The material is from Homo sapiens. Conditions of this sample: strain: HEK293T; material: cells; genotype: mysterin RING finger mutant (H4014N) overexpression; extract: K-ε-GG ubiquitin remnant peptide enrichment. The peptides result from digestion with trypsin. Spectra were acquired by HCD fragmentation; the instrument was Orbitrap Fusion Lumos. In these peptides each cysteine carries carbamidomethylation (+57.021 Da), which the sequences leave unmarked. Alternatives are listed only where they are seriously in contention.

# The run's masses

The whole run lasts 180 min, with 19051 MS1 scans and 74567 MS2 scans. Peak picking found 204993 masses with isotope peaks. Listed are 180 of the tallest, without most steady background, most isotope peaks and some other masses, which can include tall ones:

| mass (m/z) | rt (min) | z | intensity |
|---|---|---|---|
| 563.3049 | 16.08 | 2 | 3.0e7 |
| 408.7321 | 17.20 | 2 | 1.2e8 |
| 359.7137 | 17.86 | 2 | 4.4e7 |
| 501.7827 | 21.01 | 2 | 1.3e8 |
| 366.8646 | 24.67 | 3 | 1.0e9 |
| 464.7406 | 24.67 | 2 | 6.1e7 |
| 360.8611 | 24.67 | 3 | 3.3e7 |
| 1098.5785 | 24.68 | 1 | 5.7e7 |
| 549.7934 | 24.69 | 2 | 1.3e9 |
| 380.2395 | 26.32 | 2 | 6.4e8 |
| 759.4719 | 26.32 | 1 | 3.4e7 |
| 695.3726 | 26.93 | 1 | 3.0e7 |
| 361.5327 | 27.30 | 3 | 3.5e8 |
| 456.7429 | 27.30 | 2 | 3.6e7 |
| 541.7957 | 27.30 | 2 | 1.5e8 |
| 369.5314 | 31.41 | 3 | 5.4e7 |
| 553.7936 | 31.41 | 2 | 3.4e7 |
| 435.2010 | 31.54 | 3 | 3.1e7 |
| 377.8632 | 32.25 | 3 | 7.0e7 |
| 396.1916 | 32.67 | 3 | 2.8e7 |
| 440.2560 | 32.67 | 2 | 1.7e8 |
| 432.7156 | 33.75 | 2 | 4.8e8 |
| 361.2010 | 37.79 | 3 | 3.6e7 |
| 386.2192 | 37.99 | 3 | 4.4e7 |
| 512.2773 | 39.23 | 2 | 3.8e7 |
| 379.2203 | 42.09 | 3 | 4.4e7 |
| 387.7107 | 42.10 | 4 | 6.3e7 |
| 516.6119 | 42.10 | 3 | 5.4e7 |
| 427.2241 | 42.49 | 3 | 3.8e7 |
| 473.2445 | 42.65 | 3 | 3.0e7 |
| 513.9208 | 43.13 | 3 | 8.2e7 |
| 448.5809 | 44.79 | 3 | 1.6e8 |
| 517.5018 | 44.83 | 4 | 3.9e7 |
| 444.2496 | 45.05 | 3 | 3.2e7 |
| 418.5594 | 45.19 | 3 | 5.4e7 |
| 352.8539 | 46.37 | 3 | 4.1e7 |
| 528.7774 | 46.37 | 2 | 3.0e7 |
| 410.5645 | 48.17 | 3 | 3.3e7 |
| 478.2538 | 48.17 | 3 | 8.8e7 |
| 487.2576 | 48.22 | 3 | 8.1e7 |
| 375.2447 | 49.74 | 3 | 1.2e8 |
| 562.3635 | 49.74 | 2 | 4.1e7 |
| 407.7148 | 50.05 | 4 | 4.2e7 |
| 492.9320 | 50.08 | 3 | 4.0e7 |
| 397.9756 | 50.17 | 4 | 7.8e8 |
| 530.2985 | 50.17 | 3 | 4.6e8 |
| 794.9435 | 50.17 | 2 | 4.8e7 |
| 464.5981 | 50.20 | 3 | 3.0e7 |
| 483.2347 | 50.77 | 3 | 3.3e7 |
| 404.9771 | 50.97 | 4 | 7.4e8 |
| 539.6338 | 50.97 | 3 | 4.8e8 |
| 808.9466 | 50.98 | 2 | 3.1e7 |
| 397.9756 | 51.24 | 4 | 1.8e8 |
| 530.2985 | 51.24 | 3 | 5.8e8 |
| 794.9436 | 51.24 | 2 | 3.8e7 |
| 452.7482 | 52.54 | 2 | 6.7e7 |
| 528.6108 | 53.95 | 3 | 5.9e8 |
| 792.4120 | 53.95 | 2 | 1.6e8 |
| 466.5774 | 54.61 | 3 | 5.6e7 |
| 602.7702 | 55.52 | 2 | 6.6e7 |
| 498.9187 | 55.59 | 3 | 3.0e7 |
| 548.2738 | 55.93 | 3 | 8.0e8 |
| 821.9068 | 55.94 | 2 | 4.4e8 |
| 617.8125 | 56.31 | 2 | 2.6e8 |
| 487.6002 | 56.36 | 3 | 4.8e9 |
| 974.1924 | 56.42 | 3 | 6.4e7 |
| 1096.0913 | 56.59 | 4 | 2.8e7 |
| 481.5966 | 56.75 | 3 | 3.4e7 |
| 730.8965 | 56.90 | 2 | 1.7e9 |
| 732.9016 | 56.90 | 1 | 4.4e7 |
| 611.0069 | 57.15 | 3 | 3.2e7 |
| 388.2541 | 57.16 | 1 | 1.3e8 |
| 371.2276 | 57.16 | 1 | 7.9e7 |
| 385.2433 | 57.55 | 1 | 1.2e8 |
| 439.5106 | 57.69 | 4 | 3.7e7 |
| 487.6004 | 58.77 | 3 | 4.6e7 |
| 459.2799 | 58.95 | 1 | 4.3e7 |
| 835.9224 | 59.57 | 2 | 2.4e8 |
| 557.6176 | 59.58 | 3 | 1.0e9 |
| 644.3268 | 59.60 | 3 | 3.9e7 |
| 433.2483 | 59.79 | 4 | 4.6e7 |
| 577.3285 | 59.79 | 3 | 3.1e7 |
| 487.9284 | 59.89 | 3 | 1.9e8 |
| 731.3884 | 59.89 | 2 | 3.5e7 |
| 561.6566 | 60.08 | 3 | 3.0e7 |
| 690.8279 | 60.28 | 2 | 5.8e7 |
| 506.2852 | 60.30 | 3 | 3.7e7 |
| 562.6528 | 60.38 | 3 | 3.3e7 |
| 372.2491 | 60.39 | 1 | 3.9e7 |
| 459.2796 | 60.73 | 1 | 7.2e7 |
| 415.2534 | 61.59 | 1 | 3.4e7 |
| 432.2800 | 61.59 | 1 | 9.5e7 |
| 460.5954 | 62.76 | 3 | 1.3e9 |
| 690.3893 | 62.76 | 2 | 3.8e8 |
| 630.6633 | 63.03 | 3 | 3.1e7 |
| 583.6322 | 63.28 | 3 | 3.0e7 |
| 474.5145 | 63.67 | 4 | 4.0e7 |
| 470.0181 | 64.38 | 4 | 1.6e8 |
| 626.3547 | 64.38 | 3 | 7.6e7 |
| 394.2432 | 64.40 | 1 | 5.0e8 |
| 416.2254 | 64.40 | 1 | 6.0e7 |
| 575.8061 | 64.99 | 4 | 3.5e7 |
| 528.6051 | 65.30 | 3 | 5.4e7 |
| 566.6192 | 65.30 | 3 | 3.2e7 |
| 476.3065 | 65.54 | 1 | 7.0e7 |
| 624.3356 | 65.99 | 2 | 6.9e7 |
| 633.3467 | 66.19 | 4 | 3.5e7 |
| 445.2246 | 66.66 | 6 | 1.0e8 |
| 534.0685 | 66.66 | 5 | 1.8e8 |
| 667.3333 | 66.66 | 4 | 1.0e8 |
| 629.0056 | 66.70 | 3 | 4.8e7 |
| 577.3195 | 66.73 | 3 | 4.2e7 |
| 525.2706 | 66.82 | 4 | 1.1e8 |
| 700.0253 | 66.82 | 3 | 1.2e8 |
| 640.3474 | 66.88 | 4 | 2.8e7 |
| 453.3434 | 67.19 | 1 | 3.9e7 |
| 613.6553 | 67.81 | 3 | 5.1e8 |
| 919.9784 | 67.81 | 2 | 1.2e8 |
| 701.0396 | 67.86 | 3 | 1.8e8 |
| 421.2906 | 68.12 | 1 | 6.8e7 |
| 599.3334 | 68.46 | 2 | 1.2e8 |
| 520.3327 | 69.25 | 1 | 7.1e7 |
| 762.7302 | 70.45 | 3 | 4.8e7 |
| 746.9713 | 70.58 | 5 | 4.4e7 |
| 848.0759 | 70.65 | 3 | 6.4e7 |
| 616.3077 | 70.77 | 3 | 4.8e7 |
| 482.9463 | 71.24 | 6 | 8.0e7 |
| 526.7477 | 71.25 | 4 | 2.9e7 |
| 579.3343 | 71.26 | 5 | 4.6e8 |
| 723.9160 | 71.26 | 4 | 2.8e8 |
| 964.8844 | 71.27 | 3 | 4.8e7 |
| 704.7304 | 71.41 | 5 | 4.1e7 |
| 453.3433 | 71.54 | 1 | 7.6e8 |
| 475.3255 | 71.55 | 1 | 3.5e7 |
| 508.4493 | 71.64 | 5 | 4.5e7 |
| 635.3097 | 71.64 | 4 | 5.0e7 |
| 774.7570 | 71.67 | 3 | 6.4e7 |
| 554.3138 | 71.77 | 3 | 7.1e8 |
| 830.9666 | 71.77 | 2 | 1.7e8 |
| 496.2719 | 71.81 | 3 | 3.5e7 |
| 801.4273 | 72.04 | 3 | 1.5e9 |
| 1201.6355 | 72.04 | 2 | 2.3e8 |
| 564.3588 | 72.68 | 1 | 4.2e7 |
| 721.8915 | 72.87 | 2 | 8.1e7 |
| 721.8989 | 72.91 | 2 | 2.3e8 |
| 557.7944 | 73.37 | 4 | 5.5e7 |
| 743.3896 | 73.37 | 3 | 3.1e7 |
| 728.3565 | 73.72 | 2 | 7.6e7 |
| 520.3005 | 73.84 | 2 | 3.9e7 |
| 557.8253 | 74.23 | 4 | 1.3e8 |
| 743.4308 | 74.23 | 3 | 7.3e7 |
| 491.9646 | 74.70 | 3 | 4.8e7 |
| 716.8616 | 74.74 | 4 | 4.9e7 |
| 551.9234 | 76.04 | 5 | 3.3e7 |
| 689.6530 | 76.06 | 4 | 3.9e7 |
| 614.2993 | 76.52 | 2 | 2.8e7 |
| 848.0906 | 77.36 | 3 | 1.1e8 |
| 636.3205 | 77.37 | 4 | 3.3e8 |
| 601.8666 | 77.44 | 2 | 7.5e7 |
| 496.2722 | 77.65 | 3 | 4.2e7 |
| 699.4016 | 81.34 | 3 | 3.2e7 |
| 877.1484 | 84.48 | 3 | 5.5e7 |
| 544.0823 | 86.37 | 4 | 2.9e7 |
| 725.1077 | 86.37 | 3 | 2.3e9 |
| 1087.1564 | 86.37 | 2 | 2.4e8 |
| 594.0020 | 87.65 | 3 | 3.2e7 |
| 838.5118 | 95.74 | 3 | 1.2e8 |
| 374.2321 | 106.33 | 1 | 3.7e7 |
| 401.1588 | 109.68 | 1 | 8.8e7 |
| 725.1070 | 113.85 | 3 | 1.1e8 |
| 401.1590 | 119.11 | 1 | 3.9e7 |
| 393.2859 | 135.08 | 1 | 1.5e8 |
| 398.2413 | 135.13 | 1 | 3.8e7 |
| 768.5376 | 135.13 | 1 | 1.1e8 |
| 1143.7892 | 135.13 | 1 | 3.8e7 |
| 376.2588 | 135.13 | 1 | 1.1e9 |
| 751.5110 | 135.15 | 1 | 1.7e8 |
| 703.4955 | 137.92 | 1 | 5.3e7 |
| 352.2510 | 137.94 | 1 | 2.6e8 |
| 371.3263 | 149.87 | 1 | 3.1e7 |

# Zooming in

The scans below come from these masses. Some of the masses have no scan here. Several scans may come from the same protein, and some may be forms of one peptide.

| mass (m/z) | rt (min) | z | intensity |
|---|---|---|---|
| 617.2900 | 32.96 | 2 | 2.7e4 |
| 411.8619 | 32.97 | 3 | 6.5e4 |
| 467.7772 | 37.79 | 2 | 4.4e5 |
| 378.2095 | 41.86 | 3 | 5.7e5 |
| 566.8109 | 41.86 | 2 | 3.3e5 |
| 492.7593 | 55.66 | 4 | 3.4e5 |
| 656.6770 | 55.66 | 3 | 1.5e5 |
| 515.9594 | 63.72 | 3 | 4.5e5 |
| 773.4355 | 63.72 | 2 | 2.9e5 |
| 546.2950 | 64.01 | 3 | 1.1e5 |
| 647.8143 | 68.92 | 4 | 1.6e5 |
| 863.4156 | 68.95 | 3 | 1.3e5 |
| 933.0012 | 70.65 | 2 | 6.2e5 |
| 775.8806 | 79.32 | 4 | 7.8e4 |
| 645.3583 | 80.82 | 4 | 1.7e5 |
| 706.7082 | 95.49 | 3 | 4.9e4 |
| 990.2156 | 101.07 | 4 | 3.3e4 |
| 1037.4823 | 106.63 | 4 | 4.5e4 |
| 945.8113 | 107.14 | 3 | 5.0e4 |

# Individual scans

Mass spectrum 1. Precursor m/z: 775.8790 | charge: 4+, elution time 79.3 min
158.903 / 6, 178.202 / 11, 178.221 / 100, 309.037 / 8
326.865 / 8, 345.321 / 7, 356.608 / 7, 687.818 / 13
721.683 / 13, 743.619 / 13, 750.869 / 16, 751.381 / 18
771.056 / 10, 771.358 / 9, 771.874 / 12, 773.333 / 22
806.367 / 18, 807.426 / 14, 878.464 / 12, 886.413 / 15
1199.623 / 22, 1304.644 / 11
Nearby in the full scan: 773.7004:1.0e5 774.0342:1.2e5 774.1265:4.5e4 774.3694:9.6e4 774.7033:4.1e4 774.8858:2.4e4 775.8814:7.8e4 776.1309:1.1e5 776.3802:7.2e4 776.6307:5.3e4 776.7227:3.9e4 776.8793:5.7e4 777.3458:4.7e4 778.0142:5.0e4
Peak labels: y6 773.333, y7 886.413, y10 1199.623, y13(2+) 750.869, y14(2+) 807.426
Putative peptide: CLYHNTK[+114.0429]LDNNLDSVSLLIDHVCSR (confidence 0.60)

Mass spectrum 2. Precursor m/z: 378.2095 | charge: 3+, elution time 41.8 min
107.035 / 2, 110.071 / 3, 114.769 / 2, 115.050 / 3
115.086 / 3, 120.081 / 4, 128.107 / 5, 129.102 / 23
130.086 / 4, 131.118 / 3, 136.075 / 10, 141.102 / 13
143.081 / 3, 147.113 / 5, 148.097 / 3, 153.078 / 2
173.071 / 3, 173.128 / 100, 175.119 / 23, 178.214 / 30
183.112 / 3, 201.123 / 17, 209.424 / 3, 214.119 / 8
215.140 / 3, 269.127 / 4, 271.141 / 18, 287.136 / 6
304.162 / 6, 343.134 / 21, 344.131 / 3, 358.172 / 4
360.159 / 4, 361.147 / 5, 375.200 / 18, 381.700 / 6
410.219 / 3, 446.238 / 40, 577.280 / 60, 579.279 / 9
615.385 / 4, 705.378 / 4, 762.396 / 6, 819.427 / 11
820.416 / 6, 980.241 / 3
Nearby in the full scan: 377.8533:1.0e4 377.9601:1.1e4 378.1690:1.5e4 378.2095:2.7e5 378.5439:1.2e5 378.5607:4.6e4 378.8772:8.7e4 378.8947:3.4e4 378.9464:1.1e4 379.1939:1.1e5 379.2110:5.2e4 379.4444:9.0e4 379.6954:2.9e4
Peak labels: y1 175.119, y2 304.162, y3 375.200, y4 446.238, y5 577.280, y6 819.427, y6(2+) 410.219, b2 201.123, y2-NH3 287.136, y3-NH3 358.172, b2-H2O 183.112, a2 173.128, internal AA-CO 115.086, internal AA 143.081
Putative peptide: TVLK[+114.0429]MAAER (confidence 0.99)

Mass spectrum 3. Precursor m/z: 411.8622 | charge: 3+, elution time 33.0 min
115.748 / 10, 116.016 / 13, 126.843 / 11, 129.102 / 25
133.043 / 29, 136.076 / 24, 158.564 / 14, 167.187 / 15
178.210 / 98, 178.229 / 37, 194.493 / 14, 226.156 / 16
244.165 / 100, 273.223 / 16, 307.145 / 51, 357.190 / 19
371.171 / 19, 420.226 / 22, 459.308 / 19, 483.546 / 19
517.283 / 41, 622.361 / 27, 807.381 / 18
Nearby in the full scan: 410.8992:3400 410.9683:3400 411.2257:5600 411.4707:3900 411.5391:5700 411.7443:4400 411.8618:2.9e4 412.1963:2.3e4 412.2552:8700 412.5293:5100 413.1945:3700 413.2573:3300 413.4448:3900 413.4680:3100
Peak labels: y2 307.145, y3 420.226, y4 517.283, b2 357.190, y1-H2O 129.102, imm(C(cam)) 133.043
Putative peptide: NK[+114.0429]AECPLCK (confidence 0.99)

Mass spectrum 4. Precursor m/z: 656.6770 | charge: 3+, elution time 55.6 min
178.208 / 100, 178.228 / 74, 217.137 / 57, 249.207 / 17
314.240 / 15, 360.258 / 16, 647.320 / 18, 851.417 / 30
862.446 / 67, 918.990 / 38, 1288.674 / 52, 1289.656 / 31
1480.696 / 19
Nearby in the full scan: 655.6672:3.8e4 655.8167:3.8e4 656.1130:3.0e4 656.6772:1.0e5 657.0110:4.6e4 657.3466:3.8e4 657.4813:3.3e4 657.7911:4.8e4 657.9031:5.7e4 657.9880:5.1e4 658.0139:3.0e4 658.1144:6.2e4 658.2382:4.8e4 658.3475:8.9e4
Peak labels: y6 851.417, y10 1288.674, y14(2+) 862.446, y15(2+) 918.990, a2 217.137
Putative peptide: MLLNAHPNLLSCNTK[+114.0429]K (confidence 0.65) / MLLNAHPNLLSCNTKK[+114.0429] (confidence 0.25)

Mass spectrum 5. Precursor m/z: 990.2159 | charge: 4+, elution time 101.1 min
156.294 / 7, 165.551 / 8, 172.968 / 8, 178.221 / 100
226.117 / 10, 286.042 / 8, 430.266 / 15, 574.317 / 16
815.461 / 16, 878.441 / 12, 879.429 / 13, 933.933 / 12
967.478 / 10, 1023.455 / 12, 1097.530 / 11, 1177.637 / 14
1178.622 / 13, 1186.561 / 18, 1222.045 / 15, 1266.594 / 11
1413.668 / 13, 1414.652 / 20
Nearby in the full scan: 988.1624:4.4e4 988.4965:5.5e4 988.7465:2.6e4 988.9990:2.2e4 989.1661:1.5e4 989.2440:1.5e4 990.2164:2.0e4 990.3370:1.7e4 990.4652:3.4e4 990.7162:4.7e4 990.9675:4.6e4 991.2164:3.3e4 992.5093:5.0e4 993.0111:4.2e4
Peak labels: y4 430.266, y6 574.317, y9 967.478, y13 1413.668, b10 1186.561, b7-NH3 878.441, b9-H2O 1097.530
Putative peptide: QIFETIYYGALEASCDLAK[+114.0429]EQGPYETYEGSPVSK (confidence 0.60)

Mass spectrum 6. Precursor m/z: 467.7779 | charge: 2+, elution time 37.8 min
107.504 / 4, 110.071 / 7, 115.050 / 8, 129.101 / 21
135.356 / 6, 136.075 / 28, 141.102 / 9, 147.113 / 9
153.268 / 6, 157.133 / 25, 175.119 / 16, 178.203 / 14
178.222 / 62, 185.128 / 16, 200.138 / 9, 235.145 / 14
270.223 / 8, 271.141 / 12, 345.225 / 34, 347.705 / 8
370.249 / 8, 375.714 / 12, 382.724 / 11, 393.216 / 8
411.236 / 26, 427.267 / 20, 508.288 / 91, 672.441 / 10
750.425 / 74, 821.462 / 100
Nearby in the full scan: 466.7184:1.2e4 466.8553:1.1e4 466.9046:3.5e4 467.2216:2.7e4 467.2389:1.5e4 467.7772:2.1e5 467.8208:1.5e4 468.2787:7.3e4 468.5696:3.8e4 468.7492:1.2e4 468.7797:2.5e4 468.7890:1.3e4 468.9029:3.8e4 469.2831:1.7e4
Peak labels: y1 175.119, y3 345.225, y4 508.288, y5 750.425, y5(2+) 375.714, y6 821.462, y6(2+) 411.236, b2 185.128, b3 427.267, a2 157.133, imm(Y) 136.075
Putative peptide: IAK[+114.0429]YGIR (confidence 0.98)

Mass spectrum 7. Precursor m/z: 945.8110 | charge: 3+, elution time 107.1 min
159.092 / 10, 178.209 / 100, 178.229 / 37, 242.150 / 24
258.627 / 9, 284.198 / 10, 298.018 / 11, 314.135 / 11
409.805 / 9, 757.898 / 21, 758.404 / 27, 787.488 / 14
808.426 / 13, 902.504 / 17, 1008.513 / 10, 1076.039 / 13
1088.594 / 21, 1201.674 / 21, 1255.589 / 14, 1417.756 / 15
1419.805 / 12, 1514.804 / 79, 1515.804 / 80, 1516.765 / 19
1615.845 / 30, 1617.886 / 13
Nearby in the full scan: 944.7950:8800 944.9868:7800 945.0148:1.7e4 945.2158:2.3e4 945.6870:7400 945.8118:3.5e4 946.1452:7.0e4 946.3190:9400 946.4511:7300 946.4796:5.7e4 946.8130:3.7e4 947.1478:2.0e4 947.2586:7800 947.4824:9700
Peak labels: y5 787.488, y6 902.504, y7 1088.594, y8 1201.674, y10 1417.756, y11 1514.804, y11(2+) 757.898, y12 1615.845, y12(2+) 808.426, b3 284.198, internal PTD 314.135, imm(W) 159.092, y11(2+) iso1 758.404, y11 iso1 1515.804
Putative peptide: GILQYDMWNVTPTDLWDWK[+114.0429]VLK (confidence 0.80) / GILQYDMWNVTPTDLWDWKVLK[+114.0429] (confidence 0.05)

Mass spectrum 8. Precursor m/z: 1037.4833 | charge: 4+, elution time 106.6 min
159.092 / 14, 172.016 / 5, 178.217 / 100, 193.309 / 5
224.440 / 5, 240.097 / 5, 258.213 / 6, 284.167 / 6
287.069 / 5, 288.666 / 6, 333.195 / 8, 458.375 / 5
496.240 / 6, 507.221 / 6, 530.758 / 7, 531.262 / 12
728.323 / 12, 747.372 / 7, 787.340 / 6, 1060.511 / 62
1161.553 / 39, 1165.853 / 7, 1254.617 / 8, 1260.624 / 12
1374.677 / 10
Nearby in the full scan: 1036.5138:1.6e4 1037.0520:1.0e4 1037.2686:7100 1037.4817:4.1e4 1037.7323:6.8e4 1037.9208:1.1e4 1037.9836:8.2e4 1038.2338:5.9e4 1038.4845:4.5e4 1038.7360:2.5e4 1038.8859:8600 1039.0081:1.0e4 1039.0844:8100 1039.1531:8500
Peak labels: y2 333.195, y5 747.372, y8 1060.511, y8(2+) 530.758, y9 1161.553, y10 1260.624, y11 1374.677, b2-H2O 240.097, internal PTDLWD 728.323, imm(W) 159.092
Putative peptide: EQGPYETYEGSPVSK[+114.0429]GILQYDMWNVTPTDLWDWK (confidence 0.60)

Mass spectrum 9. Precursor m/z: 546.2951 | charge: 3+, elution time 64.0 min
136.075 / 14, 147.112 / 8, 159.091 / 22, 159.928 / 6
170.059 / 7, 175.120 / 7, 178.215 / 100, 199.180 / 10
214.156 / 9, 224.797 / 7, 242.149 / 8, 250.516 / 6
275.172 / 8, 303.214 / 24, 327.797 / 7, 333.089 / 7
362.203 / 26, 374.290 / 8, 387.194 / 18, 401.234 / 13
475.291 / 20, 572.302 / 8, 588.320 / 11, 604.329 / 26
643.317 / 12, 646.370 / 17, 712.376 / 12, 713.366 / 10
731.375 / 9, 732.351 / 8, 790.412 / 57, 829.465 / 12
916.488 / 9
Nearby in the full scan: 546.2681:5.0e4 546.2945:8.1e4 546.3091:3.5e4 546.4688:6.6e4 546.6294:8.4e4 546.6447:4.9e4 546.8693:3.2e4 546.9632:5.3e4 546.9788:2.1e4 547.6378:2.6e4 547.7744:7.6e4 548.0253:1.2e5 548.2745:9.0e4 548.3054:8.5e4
Peak labels: y1 147.112, y2 275.172, y3 362.203, y4 475.291, y5 604.329, y6 790.412, b2 242.149, y6-NH3(2+) 387.194, b5-NH3 731.375, b6-H2O 829.465, a2 214.156, imm(Y) 136.075, imm(W) 159.091
Putative peptide: QLYK[+114.0429]TVWEISQK (confidence 0.99)

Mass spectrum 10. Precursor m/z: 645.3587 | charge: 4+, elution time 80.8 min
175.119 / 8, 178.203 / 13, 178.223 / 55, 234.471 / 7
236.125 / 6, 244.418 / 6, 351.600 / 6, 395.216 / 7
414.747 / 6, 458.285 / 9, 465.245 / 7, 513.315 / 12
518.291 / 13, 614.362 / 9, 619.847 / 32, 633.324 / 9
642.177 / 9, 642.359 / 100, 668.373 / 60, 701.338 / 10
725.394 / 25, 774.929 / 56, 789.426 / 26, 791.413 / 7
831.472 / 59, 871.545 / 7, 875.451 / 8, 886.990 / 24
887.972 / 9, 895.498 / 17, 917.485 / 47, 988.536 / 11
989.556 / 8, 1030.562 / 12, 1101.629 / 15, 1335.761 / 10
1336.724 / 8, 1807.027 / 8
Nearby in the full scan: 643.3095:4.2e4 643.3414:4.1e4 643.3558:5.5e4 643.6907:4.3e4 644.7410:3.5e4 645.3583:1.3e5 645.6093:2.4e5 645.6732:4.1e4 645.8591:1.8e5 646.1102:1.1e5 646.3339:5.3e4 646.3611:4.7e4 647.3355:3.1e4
Peak labels: y1 175.119, y4 518.291, y5 633.324, y6 875.451, y7 988.536, y8 1101.629, y9(2+) 619.847, y10(2+) 668.373, y11(2+) 725.394, y12(2+) 774.929, y13(2+) 831.472, y14(2+) 895.498, b5 513.315, b6 642.359, b7 789.426, b7(2+) 395.216, b8 917.485, b9 1030.562, y14-NH3(2+) 886.990, a6 614.362
Putative peptide: RVLSGEFQIVNPHLLK[+114.0429]DLTER (confidence 0.99)

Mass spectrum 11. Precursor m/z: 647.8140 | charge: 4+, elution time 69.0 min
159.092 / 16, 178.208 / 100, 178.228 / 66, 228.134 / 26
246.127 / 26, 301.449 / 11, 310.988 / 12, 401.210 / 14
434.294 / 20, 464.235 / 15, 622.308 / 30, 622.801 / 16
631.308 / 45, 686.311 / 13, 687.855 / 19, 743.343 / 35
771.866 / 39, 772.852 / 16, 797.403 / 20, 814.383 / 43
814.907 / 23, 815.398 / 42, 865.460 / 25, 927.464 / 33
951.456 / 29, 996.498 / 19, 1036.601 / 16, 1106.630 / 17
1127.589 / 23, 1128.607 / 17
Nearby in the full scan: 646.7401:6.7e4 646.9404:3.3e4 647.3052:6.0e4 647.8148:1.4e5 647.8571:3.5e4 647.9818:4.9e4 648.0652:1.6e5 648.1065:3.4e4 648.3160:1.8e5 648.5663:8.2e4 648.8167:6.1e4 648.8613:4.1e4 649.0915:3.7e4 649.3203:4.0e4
Peak labels: y6 743.343, y7 814.383, y8 927.464, y8(2+) 464.235, y10 1127.589, y14(2+) 814.907, y16(2+) 951.456, b2 228.134, b12-H2O(2+) 772.852, imm(W) 159.092
Putative peptide: VQCLWCLSDGK[+114.0429]TVLASDTHQR (confidence 0.90)

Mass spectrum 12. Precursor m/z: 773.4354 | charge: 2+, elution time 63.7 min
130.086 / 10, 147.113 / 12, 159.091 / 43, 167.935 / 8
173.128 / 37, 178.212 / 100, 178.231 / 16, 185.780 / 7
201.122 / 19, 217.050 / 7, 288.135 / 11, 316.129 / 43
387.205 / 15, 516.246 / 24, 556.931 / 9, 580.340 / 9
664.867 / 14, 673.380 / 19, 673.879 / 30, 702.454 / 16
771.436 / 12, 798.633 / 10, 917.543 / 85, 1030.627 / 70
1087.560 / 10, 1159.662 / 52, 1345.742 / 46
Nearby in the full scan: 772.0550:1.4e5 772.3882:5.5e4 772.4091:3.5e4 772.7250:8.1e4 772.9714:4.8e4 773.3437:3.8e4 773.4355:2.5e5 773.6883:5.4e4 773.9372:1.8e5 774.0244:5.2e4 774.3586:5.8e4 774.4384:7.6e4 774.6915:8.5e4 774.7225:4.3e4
Peak labels: y1 147.113, y5 702.454, y7 917.543, y8 1030.627, y9 1159.662, y9(2+) 580.340, y10 1345.742, y10(2+) 673.380, b2 201.122, b3 387.205, b4 516.246, y1-NH3 130.086, y10-NH3(2+) 664.867, a2 173.128, internal WE-CO 288.135, internal WE 316.129, imm(W) 159.091, y10(2+) iso1 673.879
Putative peptide: TVWEISQK[+114.0429]TVLK (confidence 0.99)

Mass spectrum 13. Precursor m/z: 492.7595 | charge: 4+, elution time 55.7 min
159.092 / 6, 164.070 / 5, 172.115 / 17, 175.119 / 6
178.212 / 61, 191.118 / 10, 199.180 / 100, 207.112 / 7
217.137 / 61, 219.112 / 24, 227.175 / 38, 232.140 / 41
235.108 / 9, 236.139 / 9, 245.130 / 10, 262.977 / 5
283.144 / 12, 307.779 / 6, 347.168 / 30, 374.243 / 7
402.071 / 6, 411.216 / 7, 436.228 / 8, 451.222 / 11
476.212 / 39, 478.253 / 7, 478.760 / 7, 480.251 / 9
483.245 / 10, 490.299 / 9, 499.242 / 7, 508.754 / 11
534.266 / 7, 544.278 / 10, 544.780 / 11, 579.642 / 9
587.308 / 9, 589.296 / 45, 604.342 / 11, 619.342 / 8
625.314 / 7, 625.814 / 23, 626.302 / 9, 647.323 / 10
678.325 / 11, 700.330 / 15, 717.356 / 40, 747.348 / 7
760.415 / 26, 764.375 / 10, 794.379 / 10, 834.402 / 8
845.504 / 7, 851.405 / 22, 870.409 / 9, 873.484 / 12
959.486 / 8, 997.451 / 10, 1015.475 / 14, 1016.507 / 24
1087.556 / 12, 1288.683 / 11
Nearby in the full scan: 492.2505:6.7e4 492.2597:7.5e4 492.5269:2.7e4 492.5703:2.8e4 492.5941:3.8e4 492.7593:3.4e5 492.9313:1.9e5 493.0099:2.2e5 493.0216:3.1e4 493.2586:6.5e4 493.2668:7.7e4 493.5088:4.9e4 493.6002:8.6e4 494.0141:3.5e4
Peak labels: y3 490.299, y4 604.342, y5 764.375, y6 851.405, y10 1288.683, b2 245.130, y4-NH3 587.308, y5-NH3 747.348, a2 217.137
Putative peptide: MLLNAHPNLLSCNTK[+114.0429]K (confidence 0.85)

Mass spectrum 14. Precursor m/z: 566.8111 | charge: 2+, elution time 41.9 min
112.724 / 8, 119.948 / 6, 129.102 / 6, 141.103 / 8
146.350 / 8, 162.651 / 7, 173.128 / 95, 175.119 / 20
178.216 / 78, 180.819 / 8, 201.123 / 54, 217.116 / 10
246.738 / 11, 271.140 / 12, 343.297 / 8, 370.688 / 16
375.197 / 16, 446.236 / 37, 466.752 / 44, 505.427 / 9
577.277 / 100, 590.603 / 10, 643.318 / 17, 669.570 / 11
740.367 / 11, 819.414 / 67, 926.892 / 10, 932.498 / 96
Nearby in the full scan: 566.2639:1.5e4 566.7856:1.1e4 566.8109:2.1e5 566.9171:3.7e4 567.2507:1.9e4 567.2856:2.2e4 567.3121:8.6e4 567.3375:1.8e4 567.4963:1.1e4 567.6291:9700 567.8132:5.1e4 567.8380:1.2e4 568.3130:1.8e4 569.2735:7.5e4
The same neutral mass as scan 2, in a different charge state and at about the same time. The peaks in common include that scan's b2, y1, y3, y4, y5 and y6.
Peak labels: y1 175.119, y3 375.197, y4 446.236, y5 577.277, y6 819.414, y7 932.498, y7(2+) 466.752, b2 201.123, a2 173.128
Putative peptide: TVLK[+114.0429]MAAER (confidence 0.99)

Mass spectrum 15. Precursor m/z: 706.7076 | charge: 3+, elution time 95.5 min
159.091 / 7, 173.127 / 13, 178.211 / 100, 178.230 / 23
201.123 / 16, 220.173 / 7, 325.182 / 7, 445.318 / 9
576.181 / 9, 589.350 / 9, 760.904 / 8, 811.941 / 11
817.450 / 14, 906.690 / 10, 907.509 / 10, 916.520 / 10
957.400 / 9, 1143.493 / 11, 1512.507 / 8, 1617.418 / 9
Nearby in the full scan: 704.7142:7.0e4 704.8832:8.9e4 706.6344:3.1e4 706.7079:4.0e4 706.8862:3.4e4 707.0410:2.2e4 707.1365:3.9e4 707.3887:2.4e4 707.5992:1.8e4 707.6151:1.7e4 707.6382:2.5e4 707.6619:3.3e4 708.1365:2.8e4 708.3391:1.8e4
Peak labels: y4 589.350, y6 817.450, y7 916.520
Putative peptide: VLEDQFDEIIVDIATK[+114.0429]R (confidence 0.60)

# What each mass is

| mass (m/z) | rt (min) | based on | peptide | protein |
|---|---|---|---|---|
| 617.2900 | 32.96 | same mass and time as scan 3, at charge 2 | NK[+114.0429]AECPLCK | TOPORS |
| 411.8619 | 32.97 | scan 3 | NK[+114.0429]AECPLCK | TOPORS |
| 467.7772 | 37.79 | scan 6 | IAK[+114.0429]YGIR | RRM1 |
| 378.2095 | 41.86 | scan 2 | TVLK[+114.0429]MAAER | RRM1 |
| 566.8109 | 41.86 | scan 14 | TVLK[+114.0429]MAAER | RRM1 |
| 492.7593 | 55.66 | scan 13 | MLLNAHPNLLSCNTK[+114.0429]K | ANKS1A |
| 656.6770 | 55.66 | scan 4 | MLLNAHPNLLSCNTK[+114.0429]K (site uncertain) | ANKS1A |
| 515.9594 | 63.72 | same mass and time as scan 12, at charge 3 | TVWEISQK[+114.0429]TVLK | RRM1 |
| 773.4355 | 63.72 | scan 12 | TVWEISQK[+114.0429]TVLK | RRM1 |
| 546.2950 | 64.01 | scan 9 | QLYK[+114.0429]TVWEISQK | RRM1 |
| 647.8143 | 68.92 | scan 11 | VQCLWCLSDGK[+114.0429]TVLASDTHQR | WDR26 |
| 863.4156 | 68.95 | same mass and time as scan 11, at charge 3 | VQCLWCLSDGK[+114.0429]TVLASDTHQR | WDR26 |
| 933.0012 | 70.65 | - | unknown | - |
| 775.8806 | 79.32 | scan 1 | CLYHNTK[+114.0429]LDNNLDSVSLLIDHVCSR (uncertain) | WDR26, if the peptide is right |
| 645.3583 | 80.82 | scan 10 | RVLSGEFQIVNPHLLK[+114.0429]DLTER | RRM1 |
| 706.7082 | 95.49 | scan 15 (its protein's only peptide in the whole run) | VLEDQFDEIIVDIATK[+114.0429]R (uncertain) | NSL1, if the peptide is right (rests on one peptide) |
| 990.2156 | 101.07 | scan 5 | QIFETIYYGALEASCDLAK[+114.0429]EQGPYETYEGSPVSK (uncertain) | RRM1, if the peptide is right |
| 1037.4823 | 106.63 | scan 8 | EQGPYETYEGSPVSK[+114.0429]GILQYDMWNVTPTDLWDWK (uncertain) | RRM1, if the peptide is right |
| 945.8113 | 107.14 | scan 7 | GILQYDMWNVTPTDLWDWK[+114.0429]VLK (site uncertain) | RRM1 |

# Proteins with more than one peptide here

- Scans 2, 6, 7, 9, 10, 12 and 14: 6 peptides of Ribonucleoside-diphosphate reductase large subunit (RRM1, P23921). These scans cover residues 564-585, 588-594, 628-648 and 678-698 of its 792 residues. Scans 5 and 8 may belong here too.